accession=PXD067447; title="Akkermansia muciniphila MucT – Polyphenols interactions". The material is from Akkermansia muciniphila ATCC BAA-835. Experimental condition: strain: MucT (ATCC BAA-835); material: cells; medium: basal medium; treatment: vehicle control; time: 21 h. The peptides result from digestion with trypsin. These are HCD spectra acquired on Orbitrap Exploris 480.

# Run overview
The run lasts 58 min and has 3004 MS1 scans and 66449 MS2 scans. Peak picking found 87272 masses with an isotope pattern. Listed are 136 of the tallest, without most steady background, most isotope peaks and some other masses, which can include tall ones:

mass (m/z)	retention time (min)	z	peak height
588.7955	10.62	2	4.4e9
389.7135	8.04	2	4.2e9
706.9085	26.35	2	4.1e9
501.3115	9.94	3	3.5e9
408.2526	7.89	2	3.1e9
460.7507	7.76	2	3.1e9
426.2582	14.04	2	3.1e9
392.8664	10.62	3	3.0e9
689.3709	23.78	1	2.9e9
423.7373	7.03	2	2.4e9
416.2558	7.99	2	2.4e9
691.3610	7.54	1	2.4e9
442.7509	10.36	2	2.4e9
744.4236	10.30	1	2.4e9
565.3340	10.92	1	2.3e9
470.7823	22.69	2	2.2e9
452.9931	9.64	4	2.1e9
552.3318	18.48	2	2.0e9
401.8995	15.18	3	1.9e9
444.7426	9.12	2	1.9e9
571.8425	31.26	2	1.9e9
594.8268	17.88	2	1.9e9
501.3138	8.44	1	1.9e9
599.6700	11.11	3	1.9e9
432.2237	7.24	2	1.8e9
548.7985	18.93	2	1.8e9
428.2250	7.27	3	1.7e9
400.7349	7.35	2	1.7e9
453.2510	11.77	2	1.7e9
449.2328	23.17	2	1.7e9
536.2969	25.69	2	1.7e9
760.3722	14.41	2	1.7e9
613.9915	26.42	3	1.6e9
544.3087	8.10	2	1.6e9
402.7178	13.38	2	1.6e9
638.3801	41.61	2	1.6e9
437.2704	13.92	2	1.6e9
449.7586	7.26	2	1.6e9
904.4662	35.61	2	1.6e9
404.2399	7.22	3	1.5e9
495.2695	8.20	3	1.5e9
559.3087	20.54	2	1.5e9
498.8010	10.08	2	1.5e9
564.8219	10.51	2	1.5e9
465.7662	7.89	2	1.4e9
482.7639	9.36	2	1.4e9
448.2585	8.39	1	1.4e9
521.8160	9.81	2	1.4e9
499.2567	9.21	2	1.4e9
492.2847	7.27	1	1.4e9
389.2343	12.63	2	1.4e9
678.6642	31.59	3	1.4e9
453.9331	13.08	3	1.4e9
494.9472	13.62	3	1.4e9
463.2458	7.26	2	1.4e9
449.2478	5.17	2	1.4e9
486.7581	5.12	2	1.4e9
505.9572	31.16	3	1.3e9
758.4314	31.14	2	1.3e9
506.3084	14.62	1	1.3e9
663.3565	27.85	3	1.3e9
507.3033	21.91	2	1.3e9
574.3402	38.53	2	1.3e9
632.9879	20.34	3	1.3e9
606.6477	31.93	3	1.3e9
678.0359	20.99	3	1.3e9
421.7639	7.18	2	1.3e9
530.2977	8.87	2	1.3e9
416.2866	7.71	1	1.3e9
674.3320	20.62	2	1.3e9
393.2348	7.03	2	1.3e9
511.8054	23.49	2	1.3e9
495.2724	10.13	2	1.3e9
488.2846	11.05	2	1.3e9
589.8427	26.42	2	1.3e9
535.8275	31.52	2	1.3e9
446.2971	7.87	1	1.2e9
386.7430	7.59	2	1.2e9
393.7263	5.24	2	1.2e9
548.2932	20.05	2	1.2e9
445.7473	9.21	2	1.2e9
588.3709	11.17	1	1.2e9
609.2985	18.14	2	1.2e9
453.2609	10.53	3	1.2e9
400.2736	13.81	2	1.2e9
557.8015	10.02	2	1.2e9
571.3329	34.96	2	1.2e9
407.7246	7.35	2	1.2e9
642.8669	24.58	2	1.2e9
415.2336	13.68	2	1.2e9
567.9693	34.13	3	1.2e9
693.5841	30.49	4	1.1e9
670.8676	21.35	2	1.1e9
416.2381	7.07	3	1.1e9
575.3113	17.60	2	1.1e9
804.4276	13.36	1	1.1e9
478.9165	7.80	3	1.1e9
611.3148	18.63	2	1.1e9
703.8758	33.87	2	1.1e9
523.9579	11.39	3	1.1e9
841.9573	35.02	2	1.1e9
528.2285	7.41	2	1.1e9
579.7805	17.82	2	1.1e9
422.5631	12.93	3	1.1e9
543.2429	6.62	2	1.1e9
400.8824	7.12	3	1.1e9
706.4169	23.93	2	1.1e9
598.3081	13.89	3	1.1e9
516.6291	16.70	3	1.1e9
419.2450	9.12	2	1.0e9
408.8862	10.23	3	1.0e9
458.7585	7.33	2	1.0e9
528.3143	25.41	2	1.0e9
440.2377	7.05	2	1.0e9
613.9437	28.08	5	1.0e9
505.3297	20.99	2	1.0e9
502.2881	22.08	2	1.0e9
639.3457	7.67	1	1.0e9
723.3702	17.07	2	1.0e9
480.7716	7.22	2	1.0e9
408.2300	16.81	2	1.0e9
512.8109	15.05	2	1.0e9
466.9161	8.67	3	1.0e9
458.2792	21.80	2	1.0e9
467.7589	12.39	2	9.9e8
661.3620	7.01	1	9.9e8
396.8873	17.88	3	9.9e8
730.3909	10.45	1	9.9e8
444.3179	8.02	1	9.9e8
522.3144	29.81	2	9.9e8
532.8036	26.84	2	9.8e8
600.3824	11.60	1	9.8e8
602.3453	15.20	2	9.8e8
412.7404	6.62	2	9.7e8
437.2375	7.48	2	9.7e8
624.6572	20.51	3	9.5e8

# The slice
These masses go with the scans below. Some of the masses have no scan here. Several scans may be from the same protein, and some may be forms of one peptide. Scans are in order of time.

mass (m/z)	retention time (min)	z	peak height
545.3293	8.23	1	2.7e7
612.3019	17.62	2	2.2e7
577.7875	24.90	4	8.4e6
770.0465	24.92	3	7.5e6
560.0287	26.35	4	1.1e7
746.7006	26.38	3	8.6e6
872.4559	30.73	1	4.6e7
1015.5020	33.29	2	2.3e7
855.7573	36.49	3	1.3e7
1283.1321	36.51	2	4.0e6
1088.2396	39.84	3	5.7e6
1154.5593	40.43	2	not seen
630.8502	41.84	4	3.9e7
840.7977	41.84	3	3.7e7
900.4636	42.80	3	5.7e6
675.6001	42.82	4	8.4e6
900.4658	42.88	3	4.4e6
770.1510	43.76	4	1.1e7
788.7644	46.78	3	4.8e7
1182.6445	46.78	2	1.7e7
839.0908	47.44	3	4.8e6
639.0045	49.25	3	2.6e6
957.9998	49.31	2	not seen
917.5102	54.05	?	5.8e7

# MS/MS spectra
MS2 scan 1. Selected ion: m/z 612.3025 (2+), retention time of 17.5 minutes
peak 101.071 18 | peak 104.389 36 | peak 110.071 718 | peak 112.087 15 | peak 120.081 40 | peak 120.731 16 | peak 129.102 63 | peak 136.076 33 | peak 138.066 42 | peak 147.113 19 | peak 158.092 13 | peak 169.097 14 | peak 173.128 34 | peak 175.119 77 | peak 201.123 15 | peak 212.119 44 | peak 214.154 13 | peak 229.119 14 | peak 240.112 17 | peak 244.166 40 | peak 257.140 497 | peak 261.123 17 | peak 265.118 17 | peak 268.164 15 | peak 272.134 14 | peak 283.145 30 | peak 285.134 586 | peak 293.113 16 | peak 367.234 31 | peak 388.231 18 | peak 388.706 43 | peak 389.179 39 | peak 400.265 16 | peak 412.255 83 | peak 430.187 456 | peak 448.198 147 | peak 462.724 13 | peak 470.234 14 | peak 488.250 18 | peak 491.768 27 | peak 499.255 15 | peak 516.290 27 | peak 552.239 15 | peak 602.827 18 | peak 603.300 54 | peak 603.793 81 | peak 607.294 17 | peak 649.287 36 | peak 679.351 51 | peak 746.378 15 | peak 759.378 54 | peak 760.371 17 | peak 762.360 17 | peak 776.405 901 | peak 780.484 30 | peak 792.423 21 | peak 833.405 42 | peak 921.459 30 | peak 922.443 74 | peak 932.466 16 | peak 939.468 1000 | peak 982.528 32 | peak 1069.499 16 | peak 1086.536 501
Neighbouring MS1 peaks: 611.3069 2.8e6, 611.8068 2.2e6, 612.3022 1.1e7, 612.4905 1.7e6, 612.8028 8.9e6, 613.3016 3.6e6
Matches:
1. HFYPYQVNR (99%)
Source protein: Ornithine carbamoyltransferase (arcB, B2UML6)
What each peak is:
mz,ion
939.468,y7
776.405,y6
110.071,imm. H
285.134,b2
1086.536,y8
257.140,a2
430.187,b3-H2O
448.198,b3
603.793,precursor-NH3²⁺
175.119,y1
922.443,y7-NH3
603.300,precursor-H2O²⁺
759.378,y6-NH3
679.351,y5
388.706,y6²⁺
120.081,imm. F
389.179,int PYQ
136.076,imm. Y
516.290,y4
388.231,y3
101.071,imm. Q
488.250,int PYQV
261.123,int YP
112.087,imm. R-NH3
470.234,y7²⁺
272.134,y2-NH3
158.092,y1-NH3

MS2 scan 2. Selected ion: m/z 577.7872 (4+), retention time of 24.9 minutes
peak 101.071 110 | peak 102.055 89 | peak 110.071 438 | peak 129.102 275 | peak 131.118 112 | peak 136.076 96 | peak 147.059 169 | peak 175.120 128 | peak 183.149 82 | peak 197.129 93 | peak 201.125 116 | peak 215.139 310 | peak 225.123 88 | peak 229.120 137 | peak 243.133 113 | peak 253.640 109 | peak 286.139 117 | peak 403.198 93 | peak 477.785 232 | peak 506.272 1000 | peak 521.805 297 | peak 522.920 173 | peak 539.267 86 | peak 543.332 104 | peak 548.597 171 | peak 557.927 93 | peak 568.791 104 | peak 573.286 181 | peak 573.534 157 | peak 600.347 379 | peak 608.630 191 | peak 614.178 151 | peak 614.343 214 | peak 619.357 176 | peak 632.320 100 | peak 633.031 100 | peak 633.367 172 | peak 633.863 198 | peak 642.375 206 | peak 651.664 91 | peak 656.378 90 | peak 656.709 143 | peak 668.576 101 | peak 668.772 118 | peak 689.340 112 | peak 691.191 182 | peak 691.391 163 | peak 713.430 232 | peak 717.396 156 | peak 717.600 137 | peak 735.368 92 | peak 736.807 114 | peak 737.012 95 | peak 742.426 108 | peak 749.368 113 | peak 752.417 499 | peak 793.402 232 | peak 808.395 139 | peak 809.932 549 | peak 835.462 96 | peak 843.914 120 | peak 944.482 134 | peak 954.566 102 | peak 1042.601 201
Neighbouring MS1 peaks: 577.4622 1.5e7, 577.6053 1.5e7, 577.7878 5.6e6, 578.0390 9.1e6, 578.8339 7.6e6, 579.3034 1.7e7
Matches:
1. ELLEHAASGHSVFHC[+71.0371]LPAYR (90%)
Source protein: Ornithine carbamoyltransferase (arcB, B2UML6)
What each peak is:
mz,ion
506.272,y4
110.071,imm. H
215.139,a2
793.402,y6
608.630,y16³⁺
573.286,precursor-H2O⁴⁺
619.357,y5
573.534,precursor-NH3⁴⁺
808.395,y14²⁺
175.120,y1
843.914,y15²⁺
243.133,b2
749.368,b14-H2O²⁺
689.340,y18³⁺
253.640,y4²⁺
632.320,y10²⁺
136.076,imm. Y
102.055,a1
225.123,b2-H2O
539.267,y8²⁺

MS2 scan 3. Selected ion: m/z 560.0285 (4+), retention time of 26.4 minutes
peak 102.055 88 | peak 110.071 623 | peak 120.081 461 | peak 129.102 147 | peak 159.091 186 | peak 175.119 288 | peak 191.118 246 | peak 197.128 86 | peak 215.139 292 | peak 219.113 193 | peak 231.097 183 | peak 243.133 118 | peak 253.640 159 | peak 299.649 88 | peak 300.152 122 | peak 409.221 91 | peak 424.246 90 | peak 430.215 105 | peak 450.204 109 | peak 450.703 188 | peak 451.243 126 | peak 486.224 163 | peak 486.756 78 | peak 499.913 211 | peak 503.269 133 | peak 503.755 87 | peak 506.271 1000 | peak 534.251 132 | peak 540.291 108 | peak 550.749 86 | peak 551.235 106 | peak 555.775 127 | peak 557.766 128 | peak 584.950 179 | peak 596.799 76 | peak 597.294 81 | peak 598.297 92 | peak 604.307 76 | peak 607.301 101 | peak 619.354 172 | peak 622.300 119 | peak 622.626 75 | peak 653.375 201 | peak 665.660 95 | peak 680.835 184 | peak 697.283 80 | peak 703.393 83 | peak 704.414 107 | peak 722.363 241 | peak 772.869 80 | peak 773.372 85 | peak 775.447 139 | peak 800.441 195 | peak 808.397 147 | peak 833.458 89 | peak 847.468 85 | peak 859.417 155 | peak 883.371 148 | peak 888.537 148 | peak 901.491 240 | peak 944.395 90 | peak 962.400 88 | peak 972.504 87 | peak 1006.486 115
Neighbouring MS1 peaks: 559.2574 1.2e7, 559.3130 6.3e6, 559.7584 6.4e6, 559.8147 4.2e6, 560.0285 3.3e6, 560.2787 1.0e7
Compared with scan 2, this peptide measures about 71.03 Da lighter. Recurring here: scan 2's b2, y1, y4, y4²⁺ and y5. Moved by the same mass, divided by the ion's charge: that scan's y6 to 722.363, y8²⁺ to 503.755, y10²⁺ to 596.799, y14²⁺ to 772.869, y15²⁺ to 808.397.
Matches:
1. ELLEHAASGHSVFHCLPAYR (99%)
Source protein: Ornithine carbamoyltransferase (arcB, B2UML6)
What each peak is:
mz,ion
506.271,y4
110.071,imm. H
120.081,imm. F
215.139,a2
175.119,y1
722.363,y6
680.835,b13-H2O²⁺
584.950,y16³⁺
619.354,y5
253.640,y4²⁺
859.417,y7
808.397,y15²⁺
557.766,b11-H2O²⁺
555.775,precursor-NH3⁴⁺
243.133,b2
1006.486,y8
430.215,y7²⁺
607.301,b12-H2O²⁺
665.660,y18³⁺
409.221,y3
102.055,a1
503.755,y8²⁺
773.372,y14²⁺+i
772.869,y14²⁺
596.799,y10²⁺
604.307,b5-H2O

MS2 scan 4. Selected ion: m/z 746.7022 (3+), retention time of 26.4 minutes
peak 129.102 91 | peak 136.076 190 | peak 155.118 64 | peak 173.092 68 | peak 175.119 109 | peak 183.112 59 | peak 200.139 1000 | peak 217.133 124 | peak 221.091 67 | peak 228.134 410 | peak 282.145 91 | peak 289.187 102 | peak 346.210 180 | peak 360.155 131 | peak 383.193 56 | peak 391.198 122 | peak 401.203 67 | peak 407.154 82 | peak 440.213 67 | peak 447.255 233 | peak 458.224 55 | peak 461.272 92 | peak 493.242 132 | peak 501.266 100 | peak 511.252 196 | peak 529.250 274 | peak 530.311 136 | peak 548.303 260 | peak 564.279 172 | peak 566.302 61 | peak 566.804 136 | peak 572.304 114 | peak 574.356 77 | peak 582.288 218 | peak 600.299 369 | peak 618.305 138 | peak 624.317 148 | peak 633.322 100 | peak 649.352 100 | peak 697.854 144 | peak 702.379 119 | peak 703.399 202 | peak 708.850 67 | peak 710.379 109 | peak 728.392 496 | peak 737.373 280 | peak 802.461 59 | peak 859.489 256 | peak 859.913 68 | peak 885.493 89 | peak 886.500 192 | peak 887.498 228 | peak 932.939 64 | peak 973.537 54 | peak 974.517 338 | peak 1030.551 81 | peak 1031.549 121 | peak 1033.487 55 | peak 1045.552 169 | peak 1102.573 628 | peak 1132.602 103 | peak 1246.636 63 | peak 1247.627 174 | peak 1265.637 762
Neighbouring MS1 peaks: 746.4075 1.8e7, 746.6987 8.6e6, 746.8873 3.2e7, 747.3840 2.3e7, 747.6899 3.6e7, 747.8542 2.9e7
Matches:
1. ELLEHAASGHSVFHCLPAYR as its M+1 isotope (40%)
2. PGEANLANESYVVKSSEVMGR as its M+1 isotope (5%)
3. another sequence or form (55%)
More than one peptide fits the precursor and some of the fragments.
Source protein: Ornithine carbamoyltransferase (arcB, B2UML6), if the peptide is right
What each peak is, taking the likeliest candidate:
mz,ion
136.076,imm. Y
175.119,y1
932.939,y17-NH3²⁺

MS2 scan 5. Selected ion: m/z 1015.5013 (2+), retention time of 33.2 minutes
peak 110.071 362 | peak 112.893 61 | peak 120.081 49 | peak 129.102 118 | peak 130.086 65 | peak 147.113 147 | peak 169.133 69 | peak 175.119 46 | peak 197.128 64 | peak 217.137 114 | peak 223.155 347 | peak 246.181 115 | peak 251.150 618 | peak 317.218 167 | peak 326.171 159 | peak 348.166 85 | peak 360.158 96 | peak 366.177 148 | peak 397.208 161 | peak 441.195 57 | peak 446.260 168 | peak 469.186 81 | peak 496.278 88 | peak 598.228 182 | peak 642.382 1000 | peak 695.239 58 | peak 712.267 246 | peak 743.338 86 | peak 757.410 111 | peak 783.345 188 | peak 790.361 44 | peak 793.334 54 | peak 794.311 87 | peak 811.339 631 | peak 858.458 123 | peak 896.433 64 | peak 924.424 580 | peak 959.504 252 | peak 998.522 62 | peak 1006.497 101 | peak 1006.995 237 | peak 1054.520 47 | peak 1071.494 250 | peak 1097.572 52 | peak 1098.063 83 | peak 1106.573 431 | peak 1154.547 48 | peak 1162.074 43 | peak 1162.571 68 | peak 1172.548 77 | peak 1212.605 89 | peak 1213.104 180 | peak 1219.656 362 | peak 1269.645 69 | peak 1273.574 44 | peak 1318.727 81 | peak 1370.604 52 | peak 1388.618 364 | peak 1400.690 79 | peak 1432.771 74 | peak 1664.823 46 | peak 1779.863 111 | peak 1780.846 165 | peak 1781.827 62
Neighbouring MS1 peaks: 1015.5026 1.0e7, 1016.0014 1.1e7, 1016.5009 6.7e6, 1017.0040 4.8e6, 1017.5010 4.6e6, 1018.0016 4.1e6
Matches:
1. HLDCENVIFTTDPVEAVK (99%)
Source protein: Ornithine carbamoyltransferase (arcB, B2UML6)
What each peak is:
mz,ion
642.382,y6
811.339,b7
251.150,b2
924.424,b8
1106.573,y10
1388.618,b12
110.071,imm. H
1219.656,y11
223.155,a2
959.504,y9
1071.494,b9
712.267,b6
1006.995,precursor-NH3²⁺
783.345,a7
598.228,b5
446.260,y4
317.218,y3
397.208,int PVEA
326.171,int PVE
366.177,b3
147.113,y1
858.458,y8
129.102,y1-H2O
246.181,y2
1779.863,y16
757.410,y7
1006.497,precursor-H2O²⁺
496.278,int PVEAV
794.311,b7-NH3
743.338,b13²⁺
348.166,b3-H2O
469.186,b4
1318.727,y12
1172.548,b10
1432.771,y13
169.133,int PV-CO
130.086,y1-NH3
197.128,int PV
896.433,a8
695.239,b6-NH3
441.195,int DPVE
793.334,b7-H2O
1370.604,b12-H2O
120.081,imm. F
1664.823,y15

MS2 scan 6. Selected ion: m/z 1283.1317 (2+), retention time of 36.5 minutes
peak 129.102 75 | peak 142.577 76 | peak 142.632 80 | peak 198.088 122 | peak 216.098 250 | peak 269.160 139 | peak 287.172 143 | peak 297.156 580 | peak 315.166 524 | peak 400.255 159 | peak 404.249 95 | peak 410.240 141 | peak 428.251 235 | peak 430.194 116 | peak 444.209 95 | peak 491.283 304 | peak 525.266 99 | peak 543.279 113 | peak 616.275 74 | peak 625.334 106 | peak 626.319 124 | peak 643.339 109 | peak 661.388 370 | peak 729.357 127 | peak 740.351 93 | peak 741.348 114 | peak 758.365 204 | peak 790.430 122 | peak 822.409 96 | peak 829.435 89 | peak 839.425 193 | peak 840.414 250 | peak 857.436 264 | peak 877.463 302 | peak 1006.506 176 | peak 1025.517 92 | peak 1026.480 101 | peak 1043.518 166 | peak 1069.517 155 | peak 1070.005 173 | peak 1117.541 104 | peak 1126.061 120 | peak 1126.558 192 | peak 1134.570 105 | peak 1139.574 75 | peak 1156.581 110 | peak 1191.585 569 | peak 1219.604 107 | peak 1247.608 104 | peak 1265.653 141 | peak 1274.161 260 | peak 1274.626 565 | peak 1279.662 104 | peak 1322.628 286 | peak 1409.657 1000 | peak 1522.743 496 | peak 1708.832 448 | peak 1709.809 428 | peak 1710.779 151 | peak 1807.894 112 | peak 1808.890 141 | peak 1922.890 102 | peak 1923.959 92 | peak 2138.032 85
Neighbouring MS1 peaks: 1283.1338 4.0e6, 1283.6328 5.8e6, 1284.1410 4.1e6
Matches:
1. GASVINTDVWLSMGQESEGLSKEK (99%)
Source protein: Ornithine carbamoyltransferase (arcB, B2UML6)
What each peak is:
mz,ion
1409.657,y13
297.156,b4-H2O
1191.585,y11
1274.626,precursor-NH3²⁺
315.166,b4
1522.743,y14
1708.832,y15
661.388,y6
491.283,y4
877.463,y8
1322.628,y12
857.436,b9
216.098,b3
840.414,b9-NH3
428.251,b5
758.365,b8
839.425,b9-H2O
1006.506,y9
1043.518,b10
400.255,a5
1069.517,y19²⁺
287.172,a4
410.240,b5-H2O
1808.890,y16+i
626.319,b7-NH3
790.430,y7
198.088,b3-H2O
430.194,int NTDV
741.348,b8-NH3
1807.894,y16
643.339,b7
625.334,b7-H2O
1134.570,y10
1117.541,y10-NH3
1026.480,b10-NH3
525.266,b6-NH3
444.209,int INTD
404.249,y3
740.351,b8-H2O
1139.574,b11-NH3
129.102,y1-H2O

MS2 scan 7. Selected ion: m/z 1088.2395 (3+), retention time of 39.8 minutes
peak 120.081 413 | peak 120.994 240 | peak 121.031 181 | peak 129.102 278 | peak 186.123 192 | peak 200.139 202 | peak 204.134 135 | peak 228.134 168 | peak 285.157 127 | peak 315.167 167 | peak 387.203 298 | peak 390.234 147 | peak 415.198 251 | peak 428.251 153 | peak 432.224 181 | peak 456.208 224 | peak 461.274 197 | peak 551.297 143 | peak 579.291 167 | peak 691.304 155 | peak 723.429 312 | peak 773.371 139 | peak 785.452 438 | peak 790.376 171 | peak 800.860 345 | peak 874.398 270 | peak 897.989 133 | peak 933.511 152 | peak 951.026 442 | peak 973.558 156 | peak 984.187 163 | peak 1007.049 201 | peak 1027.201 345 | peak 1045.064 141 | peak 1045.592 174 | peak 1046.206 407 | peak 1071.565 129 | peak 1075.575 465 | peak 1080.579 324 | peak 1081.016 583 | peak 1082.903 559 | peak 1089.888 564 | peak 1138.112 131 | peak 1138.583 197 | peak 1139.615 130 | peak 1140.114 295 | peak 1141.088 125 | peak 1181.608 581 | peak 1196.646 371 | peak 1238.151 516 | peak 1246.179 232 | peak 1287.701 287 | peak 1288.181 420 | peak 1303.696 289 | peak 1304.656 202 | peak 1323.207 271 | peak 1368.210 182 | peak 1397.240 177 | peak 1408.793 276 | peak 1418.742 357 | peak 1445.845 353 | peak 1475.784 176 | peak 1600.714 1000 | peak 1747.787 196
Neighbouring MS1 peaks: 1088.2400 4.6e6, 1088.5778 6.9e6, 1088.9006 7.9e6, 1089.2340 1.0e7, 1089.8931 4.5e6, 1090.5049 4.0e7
Matches:
1. GKEITEDVLEHFAPVIFREAENRVHAQK (60%)
2. another sequence or form (40%)
Source protein: Ornithine carbamoyltransferase (arcB, B2UML6), if the peptide is right
What each peak is:
mz,ion
1181.608,y10
120.081,imm. F
129.102,y1-H2O
186.123,b2
315.167,b3
428.251,b4
773.371,b7

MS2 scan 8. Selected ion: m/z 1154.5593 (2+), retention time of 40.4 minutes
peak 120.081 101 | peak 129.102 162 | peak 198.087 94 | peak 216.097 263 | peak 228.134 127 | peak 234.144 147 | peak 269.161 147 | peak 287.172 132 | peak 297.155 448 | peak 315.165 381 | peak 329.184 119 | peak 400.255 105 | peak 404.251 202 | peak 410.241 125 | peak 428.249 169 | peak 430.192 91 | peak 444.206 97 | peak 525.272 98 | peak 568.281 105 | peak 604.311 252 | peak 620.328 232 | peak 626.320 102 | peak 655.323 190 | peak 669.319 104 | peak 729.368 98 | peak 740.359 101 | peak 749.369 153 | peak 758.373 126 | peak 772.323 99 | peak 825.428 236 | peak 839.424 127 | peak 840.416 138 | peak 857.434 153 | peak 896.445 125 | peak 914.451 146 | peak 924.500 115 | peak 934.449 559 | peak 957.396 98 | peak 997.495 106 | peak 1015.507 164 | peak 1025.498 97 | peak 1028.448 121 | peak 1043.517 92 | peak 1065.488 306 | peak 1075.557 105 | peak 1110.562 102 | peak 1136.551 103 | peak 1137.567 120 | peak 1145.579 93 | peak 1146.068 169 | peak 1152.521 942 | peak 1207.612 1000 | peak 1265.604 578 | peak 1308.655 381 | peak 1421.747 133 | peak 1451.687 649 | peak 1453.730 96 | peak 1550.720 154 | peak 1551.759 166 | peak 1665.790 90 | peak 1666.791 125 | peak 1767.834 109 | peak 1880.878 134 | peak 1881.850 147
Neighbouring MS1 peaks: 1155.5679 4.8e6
Against scan 6, the neutral mass is about 257.14 Da lighter. Shared peaks include that scan's b3, b4, b5, b8, b9 and b10. Shifted by that mass: scan 6's y4 to 234.144 (y2 here), y6 to 404.251 (y4 here), y8 to 620.328 (y6 here), y9 to 749.369 (y7 here), y11 to 934.449 (y9 here).
Matches:
1. GASVINTDVWLSMGQESEGLSK (99%)
Source protein: Ornithine carbamoyltransferase (arcB, B2UML6)
What each peak is:
mz,ion
1152.521,y11
1451.687,y13
1265.604,y12
934.449,y9
297.155,b4-H2O
315.165,b4
1065.488,y10
216.097,b3
620.328,y6
404.251,y4
1146.068,precursor-NH3²⁺
428.249,b5
129.102,y1-H2O
749.369,y7
857.434,b9
234.144,y2
840.416,b9-NH3
1880.878,y17
287.172,a4
228.134,int IN
839.424,b9-H2O
758.373,b8
410.241,b5-H2O
1666.791,y15+i
329.184,int INT
997.495,y18²⁺
400.255,a5
626.320,b7-NH3
740.359,b8-H2O
525.272,b6-NH3
1025.498,b10-H2O
444.206,int INTD
198.087,b3-H2O
1043.517,b10
430.192,int NTDV
1665.790,y15

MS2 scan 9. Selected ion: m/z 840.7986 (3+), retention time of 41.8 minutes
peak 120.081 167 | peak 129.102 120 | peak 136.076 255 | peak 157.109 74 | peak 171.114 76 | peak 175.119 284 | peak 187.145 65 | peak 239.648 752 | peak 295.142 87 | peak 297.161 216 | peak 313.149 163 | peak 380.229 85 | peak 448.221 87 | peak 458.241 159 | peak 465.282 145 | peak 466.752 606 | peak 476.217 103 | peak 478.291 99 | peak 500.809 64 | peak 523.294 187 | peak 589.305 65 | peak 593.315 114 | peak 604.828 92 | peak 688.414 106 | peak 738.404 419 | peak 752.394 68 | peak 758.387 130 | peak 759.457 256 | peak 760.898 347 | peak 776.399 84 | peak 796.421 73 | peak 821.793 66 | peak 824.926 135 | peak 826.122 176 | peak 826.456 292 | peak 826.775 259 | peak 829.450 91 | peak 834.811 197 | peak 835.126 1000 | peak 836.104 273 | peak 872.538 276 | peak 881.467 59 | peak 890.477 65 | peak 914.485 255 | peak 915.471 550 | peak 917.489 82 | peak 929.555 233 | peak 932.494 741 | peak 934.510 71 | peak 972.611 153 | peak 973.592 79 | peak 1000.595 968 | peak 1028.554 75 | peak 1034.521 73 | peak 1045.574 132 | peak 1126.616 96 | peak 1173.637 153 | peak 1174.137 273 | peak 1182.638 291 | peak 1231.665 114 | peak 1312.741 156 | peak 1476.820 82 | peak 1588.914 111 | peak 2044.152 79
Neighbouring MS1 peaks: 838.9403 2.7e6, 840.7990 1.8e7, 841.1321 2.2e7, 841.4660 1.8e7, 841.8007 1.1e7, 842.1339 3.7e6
Matches:
1. RLGFTLAIGAPTNYLPLEDFRR (99%)
Source protein: Ornithine carbamoyltransferase (arcB, B2UML6)
What each peak is:
mz,ion
835.126,precursor-NH3³⁺
1000.595,b10
239.648,y3²⁺
932.494,y7
466.752,y7²⁺
915.471,y7-NH3
738.404,b14²⁺
760.898,y12²⁺
1182.638,y21²⁺
175.119,y1
872.538,b8
1174.137,y21-NH3²⁺
759.457,b7
136.076,imm. Y
914.485,y7-H2O
929.555,b9
297.161,y4²⁺
523.294,y8²⁺
120.081,imm. F
313.149,int PTN
458.241,y7-NH3²⁺
1312.741,b13
1173.637,b21²⁺
465.282,b9²⁺
824.926,y14²⁺
1045.574,y8
758.387,int PLEDFR
593.315,y4
688.414,b6
476.217,int PTNY
478.291,y3
604.828,y9²⁺
295.142,int PTN-H2O
380.229,b7²⁺
171.114,int LG
1028.554,y8-NH3
157.109,y1-H2O
796.421,y13²⁺
881.467,y15²⁺

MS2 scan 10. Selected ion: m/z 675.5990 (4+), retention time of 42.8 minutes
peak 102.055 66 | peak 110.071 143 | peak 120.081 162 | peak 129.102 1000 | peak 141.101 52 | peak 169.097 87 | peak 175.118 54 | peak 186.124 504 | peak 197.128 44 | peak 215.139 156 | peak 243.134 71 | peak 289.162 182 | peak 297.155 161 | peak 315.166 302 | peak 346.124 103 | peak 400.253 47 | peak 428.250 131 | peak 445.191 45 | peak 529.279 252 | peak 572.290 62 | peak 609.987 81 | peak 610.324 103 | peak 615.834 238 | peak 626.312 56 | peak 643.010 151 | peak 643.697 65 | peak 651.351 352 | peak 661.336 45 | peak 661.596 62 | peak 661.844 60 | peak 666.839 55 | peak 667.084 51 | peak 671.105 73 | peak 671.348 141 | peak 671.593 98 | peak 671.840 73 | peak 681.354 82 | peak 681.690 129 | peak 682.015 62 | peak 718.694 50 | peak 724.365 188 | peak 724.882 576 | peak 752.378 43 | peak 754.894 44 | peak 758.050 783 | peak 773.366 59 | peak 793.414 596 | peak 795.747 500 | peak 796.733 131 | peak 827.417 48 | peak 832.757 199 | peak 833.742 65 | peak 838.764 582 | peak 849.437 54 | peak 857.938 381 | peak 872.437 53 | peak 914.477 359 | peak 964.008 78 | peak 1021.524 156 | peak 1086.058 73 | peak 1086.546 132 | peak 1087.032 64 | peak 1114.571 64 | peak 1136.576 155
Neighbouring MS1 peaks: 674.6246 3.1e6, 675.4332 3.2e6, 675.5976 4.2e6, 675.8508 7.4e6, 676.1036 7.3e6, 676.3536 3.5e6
Matches:
1. GKEITEDVLEHFAPVIFREAENR (99%)
Source protein: Ornithine carbamoyltransferase (arcB, B2UML6)
What each peak is:
mz,ion
758.050,y19³⁺
793.414,y13²⁺
838.764,y21³⁺
724.882,y12²⁺
186.124,b2
795.747,y20³⁺
857.938,y14²⁺
914.477,y15²⁺
651.351,y11²⁺
315.166,b3
529.279,y13³⁺
615.834,y10²⁺
724.365,y18³⁺
289.162,y2
120.081,imm. F
297.155,b3-H2O
215.139,int IT
1021.524,y17²⁺
1136.576,y19²⁺
643.010,y16³⁺
110.071,imm. H
671.348,precursor-NH3⁴⁺
428.250,b4
681.690,y17³⁺+i
346.124,int TED
610.324,y15³⁺+i
671.593,precursor-NH3⁴⁺+i
169.097,b2-NH3
681.354,y17³⁺
609.987,y15³⁺
964.008,y16²⁺
671.105,precursor-H2O⁴⁺
671.840,precursor-NH3⁴⁺+2i
1086.058,y18²⁺
243.134,int EI
102.055,imm. E
1114.571,b10
572.290,y14³⁺
773.366,b7
626.312,b11²⁺
175.118,y1
872.437,b8
400.253,a4
445.191,int TEDV
197.128,int PV

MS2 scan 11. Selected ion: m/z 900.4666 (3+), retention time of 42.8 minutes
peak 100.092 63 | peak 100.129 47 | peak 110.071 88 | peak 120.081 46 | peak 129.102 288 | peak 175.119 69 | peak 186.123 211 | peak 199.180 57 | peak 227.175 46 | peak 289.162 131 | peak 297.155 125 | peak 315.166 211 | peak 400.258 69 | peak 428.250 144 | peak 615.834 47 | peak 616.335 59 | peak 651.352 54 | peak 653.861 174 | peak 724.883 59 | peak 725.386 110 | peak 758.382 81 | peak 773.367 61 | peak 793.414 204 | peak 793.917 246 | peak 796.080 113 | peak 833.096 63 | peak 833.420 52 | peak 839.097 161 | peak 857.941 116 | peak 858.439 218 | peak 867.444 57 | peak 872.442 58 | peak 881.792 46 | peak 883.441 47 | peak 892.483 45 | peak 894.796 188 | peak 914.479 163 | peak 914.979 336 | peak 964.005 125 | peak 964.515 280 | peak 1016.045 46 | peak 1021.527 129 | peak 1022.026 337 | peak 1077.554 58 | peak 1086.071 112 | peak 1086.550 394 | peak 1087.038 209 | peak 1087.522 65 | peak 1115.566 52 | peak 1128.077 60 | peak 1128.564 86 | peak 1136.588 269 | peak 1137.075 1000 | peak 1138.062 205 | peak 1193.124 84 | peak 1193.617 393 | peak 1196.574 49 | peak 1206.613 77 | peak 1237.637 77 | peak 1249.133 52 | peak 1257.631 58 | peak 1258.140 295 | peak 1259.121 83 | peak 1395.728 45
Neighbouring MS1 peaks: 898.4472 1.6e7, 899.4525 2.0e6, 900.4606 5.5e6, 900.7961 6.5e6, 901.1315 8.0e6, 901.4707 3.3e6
The same neutral mass as scan 10, in a different charge state and at about the same time. The peaks in common include scan 10's y10²⁺, y11²⁺, y12²⁺, y13²⁺, y14²⁺, y15²⁺, y16²⁺ and y17²⁺.
Matches:
1. GKEITEDVLEHFAPVIFREAENR (99%)
Source protein: Ornithine carbamoyltransferase (arcB, B2UML6)
What each peak is:
mz,ion
914.979,y15²⁺+i
964.515,y16²⁺+i
793.917,y13²⁺+i
858.439,y14²⁺+i
315.166,b3
186.123,b2
793.414,y13²⁺
894.796,precursor-NH3³⁺
914.479,y15²⁺
428.250,b4
289.162,y2
1021.527,y17²⁺
297.155,b3-H2O
964.005,y16²⁺
857.941,y14²⁺
110.071,imm. H
1193.124,y20²⁺
400.258,a4
175.119,y1
773.367,b7
616.335,y10²⁺+i
724.883,y12²⁺
872.442,b8
1257.631,y21²⁺
651.352,y11²⁺
833.420,b15²⁺
1249.133,y21-NH3²⁺
615.834,y10²⁺
120.081,imm. F

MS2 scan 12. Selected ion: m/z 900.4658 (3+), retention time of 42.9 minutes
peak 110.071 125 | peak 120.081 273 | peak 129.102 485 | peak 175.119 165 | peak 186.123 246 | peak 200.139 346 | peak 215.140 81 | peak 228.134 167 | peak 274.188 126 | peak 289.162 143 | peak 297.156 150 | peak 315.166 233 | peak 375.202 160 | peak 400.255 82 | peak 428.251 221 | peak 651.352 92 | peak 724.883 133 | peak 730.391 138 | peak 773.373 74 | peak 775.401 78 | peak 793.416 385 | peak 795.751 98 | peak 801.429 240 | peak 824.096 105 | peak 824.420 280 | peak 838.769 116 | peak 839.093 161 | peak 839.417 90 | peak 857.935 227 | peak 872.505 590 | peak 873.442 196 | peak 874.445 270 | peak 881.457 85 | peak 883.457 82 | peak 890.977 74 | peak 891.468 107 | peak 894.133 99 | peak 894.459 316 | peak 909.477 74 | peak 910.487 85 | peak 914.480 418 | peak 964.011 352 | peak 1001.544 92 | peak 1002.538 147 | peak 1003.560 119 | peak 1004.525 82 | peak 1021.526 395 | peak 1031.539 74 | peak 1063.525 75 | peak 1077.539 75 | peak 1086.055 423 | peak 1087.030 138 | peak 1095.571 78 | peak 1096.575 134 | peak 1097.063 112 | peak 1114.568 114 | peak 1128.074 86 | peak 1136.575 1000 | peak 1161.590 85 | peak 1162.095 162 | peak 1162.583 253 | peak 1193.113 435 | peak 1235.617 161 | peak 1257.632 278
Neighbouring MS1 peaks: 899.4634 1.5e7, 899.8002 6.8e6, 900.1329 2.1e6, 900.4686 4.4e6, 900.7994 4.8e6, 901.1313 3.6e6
Same precursor as scan 11 and at about the same time. The peaks in common include that scan's y12²⁺, y13²⁺, y14²⁺, y15²⁺, y16²⁺, y17²⁺, y20²⁺ and y21²⁺.
Matches:
1. GKEITEDVLEHFAPVIFREAENR (99%)
Source protein: Ornithine carbamoyltransferase (arcB, B2UML6)
What each peak is:
mz,ion
1136.575,y19²⁺
1193.113,y20²⁺
1086.055,y18²⁺
914.480,y15²⁺
1021.526,y17²⁺
793.416,y13²⁺
964.011,y16²⁺
894.459,precursor-H2O³⁺
824.420,b15-H2O²⁺
1257.632,y21²⁺
120.081,imm. F
186.123,b2
315.166,b3
857.935,y14²⁺
428.251,b4
175.119,y1
297.156,b3-H2O
289.162,y2
724.883,y12²⁺
110.071,imm. H
1114.568,b10
1097.063,b19-H2O²⁺
651.352,y11²⁺
881.457,b16-NH3²⁺
400.255,a4
215.140,int IT
1077.539,y18-NH3²⁺
773.373,b7

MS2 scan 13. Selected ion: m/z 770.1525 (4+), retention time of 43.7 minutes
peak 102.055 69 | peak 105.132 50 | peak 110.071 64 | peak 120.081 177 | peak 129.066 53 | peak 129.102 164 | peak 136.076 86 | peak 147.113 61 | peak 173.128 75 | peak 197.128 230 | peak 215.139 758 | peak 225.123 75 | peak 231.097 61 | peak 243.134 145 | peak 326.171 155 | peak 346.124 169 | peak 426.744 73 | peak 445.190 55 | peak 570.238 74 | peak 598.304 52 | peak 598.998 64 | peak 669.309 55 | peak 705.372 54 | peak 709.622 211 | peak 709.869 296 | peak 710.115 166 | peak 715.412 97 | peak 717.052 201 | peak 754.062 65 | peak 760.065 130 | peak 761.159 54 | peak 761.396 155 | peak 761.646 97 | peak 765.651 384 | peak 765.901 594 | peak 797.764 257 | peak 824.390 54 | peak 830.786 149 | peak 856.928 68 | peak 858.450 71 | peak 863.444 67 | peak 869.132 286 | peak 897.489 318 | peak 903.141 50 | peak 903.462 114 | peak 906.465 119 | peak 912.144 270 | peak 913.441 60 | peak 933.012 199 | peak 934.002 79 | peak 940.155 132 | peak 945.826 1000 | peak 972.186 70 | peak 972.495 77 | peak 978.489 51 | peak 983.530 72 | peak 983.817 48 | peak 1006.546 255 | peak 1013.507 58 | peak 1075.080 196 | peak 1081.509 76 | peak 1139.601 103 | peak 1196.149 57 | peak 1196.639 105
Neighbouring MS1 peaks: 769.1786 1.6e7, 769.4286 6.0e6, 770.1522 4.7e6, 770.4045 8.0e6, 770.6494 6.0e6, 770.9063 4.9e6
Matches:
1. EITEDVLEHFAPVIFREAENRVHAQK (99%)
Source protein: Ornithine carbamoyltransferase (arcB, B2UML6)
What each peak is:
mz,ion
945.826,y24³⁺
215.139,a2
765.901,precursor-NH3⁴⁺
765.651,precursor-H2O⁴⁺
897.489,y15²⁺
709.869,y24⁴⁺+i
869.132,y22³⁺
912.144,y23³⁺
797.764,y20³⁺
1006.546,y17²⁺
197.128,int PV
709.622,y24⁴⁺
717.052,y18³⁺
933.012,y16²⁺
1075.080,y18²⁺
120.081,imm. F
346.124,int TED
710.115,y24⁴⁺+2i
129.102,y1-H2O
326.171,b3-H2O
830.786,y21³⁺
243.134,b2
760.065,y19³⁺
1139.601,y19²⁺
225.123,b2-H2O
570.238,b5-H2O
426.744,y7²⁺
983.530,y25³⁺
102.055,a1
110.071,imm. H
147.113,y1
231.097,int TE
1013.507,b17²⁺
1196.149,y20²⁺
669.309,b6-H2O
445.190,int TEDV

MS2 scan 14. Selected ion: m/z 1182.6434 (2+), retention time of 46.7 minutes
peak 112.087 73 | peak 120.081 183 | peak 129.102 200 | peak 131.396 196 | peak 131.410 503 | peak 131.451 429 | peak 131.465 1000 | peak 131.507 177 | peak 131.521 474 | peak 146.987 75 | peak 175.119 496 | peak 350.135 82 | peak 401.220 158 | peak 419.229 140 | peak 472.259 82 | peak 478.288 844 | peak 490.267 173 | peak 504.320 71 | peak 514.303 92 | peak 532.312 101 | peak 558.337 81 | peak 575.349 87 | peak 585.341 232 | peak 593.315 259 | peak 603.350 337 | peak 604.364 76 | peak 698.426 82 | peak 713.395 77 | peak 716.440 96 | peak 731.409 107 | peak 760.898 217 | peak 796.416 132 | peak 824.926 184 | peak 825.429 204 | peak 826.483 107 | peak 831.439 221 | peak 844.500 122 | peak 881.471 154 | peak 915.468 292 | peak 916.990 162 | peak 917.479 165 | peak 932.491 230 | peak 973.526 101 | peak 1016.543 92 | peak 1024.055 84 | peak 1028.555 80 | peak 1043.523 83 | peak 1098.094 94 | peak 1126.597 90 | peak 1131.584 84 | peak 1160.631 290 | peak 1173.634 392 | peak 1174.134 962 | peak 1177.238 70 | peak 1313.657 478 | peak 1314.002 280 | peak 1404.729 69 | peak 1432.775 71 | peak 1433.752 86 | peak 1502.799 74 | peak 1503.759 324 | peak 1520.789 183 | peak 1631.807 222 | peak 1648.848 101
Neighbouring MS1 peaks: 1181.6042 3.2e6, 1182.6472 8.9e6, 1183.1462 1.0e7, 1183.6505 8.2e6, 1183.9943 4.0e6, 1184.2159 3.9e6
Compared with scan 9, the neutral mass is about 156.10 Da lighter. Shared peaks include scan 9's y1, y3, y4, y7, y12²⁺, y13²⁺, y14²⁺ and y15²⁺. Shifted by that mass: that scan's b6 to 532.312 (b5 here), b7 to 603.350 (b6 here), b8 to 716.440 (b7 here), b10 to 844.500 (b9 here).
Matches:
1. LGFTLAIGAPTNYLPLEDFRR (99%)
Source protein: Ornithine carbamoyltransferase (arcB, B2UML6)
What each peak is:
mz,ion
1174.134,precursor-NH3²⁺
478.288,y3
175.119,y1
1173.634,precursor-H2O²⁺
603.350,b6
1503.759,y12-NH3
915.468,y7-NH3
593.315,y4
585.341,b6-H2O
932.491,y7
1631.807,y14-NH3
760.898,y12²⁺
825.429,y14²⁺+i
824.926,y14²⁺
120.081,imm. F
1520.789,y12
916.990,y16²⁺
401.220,b4-H2O
881.471,y15²⁺
419.229,b4
796.416,y13²⁺
844.500,b9
826.483,b9-H2O
532.312,b5
1648.848,y14
973.526,y17²⁺
716.440,b7
514.303,b5-H2O
1024.055,y18²⁺
698.426,b7-H2O
1028.555,y8-NH3
112.087,imm. R-NH3
1432.775,b14
504.320,a5

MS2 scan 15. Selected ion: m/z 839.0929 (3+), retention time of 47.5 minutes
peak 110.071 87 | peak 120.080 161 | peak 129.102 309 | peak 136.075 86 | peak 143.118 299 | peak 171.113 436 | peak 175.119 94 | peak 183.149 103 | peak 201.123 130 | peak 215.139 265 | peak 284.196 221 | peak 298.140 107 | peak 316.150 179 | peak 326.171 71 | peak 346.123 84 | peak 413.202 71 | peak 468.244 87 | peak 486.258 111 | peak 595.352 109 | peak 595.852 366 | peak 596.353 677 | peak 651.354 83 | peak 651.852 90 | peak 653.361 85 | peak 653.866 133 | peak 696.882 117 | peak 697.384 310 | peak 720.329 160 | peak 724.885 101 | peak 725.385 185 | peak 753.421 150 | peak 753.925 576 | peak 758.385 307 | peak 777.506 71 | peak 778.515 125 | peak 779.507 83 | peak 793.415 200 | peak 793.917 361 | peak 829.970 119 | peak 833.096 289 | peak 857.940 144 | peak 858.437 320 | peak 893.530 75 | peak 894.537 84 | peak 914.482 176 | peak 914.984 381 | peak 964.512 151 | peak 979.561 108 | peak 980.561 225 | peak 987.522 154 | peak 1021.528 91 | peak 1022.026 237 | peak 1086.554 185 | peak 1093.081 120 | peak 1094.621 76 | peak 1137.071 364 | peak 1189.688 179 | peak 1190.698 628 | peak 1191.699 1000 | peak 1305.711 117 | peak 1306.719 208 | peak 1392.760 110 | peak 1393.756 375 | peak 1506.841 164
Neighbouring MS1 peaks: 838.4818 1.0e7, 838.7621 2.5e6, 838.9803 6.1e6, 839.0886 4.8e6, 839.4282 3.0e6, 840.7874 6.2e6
Against scan 13, the neutral mass is about 562.32 Da lighter. Shifted by that mass, divided by the ion's charge: scan 13's y16²⁺ to 651.852 (y11²⁺ here), y17²⁺ to 725.385 (y12²⁺ here), y18²⁺ to 793.917 (y13²⁺ here), y19²⁺ to 858.437 (y14²⁺ here), y20²⁺ to 914.984 (y15²⁺ here).
Matches:
1. EITEDVLEHFAPVIFREAEN[+0.9840]R (70%)
2. EITEDVLEHFAPVIFREAENR as its M+1 isotope (15%)
A deamidated peptide is hard to tell from a heavier isotope of the unmodified one.
Source protein: Ornithine carbamoyltransferase (arcB, B2UML6)
What each peak is, taking the likeliest candidate:
mz,ion
914.984,y15²⁺
1137.071,y19²⁺
793.917,y13²⁺
858.437,y14²⁺
758.385,y19³⁺
833.096,precursor-H2O³⁺
215.139,a2
1022.026,y17²⁺
1086.554,y18²⁺
725.385,y12²⁺
120.080,imm. F
964.512,y16²⁺
175.119,y1
651.852,y11²⁺
110.071,imm. H
326.171,b3-H2O

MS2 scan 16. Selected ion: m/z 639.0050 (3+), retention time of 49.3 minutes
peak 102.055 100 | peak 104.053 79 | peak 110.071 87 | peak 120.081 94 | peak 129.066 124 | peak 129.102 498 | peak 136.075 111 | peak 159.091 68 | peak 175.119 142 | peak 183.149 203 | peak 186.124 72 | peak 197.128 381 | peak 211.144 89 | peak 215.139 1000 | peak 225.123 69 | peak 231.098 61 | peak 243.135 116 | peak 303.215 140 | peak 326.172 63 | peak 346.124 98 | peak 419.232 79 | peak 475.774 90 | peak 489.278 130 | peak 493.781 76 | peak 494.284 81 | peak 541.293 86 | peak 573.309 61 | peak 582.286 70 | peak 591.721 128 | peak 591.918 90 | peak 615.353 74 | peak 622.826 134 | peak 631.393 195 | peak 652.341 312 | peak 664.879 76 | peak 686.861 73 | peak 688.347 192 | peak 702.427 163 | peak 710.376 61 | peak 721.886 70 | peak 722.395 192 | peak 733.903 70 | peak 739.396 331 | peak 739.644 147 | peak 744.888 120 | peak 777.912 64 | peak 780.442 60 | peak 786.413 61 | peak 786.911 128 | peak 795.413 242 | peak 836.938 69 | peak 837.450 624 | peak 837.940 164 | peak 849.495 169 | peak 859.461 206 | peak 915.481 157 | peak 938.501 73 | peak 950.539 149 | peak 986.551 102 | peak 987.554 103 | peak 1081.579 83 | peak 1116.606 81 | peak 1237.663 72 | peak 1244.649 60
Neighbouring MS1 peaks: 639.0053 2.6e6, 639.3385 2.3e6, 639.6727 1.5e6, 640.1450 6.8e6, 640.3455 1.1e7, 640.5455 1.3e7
Matches:
1. EITEDVLEHFAPVIFR (99%)
Source protein: Ornithine carbamoyltransferase (arcB, B2UML6)
What each peak is:
mz,ion
215.139,a2
631.393,y5
849.495,y7
702.427,y6
175.119,y1
243.135,b2
987.554,y8+i
986.551,y8
102.055,a1
346.124,int TED
120.081,imm. F
110.071,imm. H
494.284,y8²⁺+i
493.781,y8²⁺
721.886,y12²⁺
225.123,b2-H2O
836.938,y14²⁺
777.912,y13-NH3²⁺
326.172,b3-H2O
786.413,y13²⁺

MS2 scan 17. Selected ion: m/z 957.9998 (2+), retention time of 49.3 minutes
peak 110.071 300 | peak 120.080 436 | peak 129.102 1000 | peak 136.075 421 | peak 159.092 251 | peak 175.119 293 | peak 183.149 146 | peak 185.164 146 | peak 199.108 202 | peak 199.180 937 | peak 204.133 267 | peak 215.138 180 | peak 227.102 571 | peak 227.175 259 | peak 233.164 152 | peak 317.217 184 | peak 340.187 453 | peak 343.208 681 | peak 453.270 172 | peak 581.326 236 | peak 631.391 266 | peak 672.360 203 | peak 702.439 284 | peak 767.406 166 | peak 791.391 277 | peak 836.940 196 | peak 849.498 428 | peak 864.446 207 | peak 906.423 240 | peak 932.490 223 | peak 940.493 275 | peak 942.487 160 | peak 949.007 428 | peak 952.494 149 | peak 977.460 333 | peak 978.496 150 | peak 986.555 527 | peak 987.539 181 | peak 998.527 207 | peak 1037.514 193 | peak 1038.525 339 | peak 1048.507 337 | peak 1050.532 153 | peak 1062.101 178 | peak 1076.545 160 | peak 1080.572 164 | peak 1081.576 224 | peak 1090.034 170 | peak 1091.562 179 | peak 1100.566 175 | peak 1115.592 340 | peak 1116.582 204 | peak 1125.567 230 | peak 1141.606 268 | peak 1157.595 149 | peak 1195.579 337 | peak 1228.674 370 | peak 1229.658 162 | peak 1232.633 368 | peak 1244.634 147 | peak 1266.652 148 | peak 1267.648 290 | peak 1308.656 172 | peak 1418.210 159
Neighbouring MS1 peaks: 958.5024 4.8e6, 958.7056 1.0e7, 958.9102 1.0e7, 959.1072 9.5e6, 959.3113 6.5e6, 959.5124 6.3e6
The same neutral mass as scan 16, at another charge and at about the same time. Recurring here: scan 16's y1, y5, y6, y7, y8 and y14²⁺.
Matches:
1. EITEDVLEHFAPVIFR (99%)
Source protein: Ornithine carbamoyltransferase (arcB, B2UML6)
What each peak is:
mz,ion
986.555,y8
120.080,imm. F
849.498,y7
949.007,precursor-H2O²⁺
1228.674,y10
1115.592,y9
1048.507,b9-H2O
1195.579,b10-H2O
110.071,imm. H
175.119,y1
702.439,y6
631.391,y5
836.940,y14²⁺
215.138,a2

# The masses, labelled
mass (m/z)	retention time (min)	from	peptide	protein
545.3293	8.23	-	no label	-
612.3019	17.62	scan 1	HFYPYQVNR	arcB
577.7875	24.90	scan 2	ELLEHAASGHSVFHC[+71.0371]LPAYR	arcB
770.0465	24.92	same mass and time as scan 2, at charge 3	ELLEHAASGHSVFHC[+71.0371]LPAYR	arcB
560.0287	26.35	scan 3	ELLEHAASGHSVFHCLPAYR	arcB
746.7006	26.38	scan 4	ELLEHAASGHSVFHCLPAYR as its M+1 isotope (only a guess)	arcB, if the peptide is right
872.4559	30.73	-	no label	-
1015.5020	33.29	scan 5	HLDCENVIFTTDPVEAVK	arcB
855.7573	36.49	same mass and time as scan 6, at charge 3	GASVINTDVWLSMGQESEGLSKEK	arcB
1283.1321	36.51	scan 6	GASVINTDVWLSMGQESEGLSKEK	arcB
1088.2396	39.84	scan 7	GKEITEDVLEHFAPVIFREAENRVHAQK (uncertain)	arcB, if the peptide is right
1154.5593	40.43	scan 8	GASVINTDVWLSMGQESEGLSK	arcB
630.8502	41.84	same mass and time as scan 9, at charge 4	RLGFTLAIGAPTNYLPLEDFRR	arcB
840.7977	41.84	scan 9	RLGFTLAIGAPTNYLPLEDFRR	arcB
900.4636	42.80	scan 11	GKEITEDVLEHFAPVIFREAENR	arcB
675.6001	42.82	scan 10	GKEITEDVLEHFAPVIFREAENR	arcB
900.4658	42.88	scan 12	GKEITEDVLEHFAPVIFREAENR	arcB
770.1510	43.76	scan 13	EITEDVLEHFAPVIFREAENRVHAQK	arcB
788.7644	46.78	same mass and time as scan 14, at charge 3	LGFTLAIGAPTNYLPLEDFRR	arcB
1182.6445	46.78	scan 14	LGFTLAIGAPTNYLPLEDFRR	arcB
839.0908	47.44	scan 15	EITEDVLEHFAPVIFREAEN[+0.9840]R (uncertain)	arcB
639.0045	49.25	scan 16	EITEDVLEHFAPVIFR	arcB
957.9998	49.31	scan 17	EITEDVLEHFAPVIFR	arcB
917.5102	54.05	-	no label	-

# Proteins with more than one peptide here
- Scans 1, 2, 3, 5, 6, 8, 9, 10, 11, 12, 13, 14, 15, 16 and 17: 11 peptides of Ornithine carbamoyltransferase (arcB, B2UML6). These scans cover residues 173-293 of its 305 residues. Scans 4 and 7 may belong here too.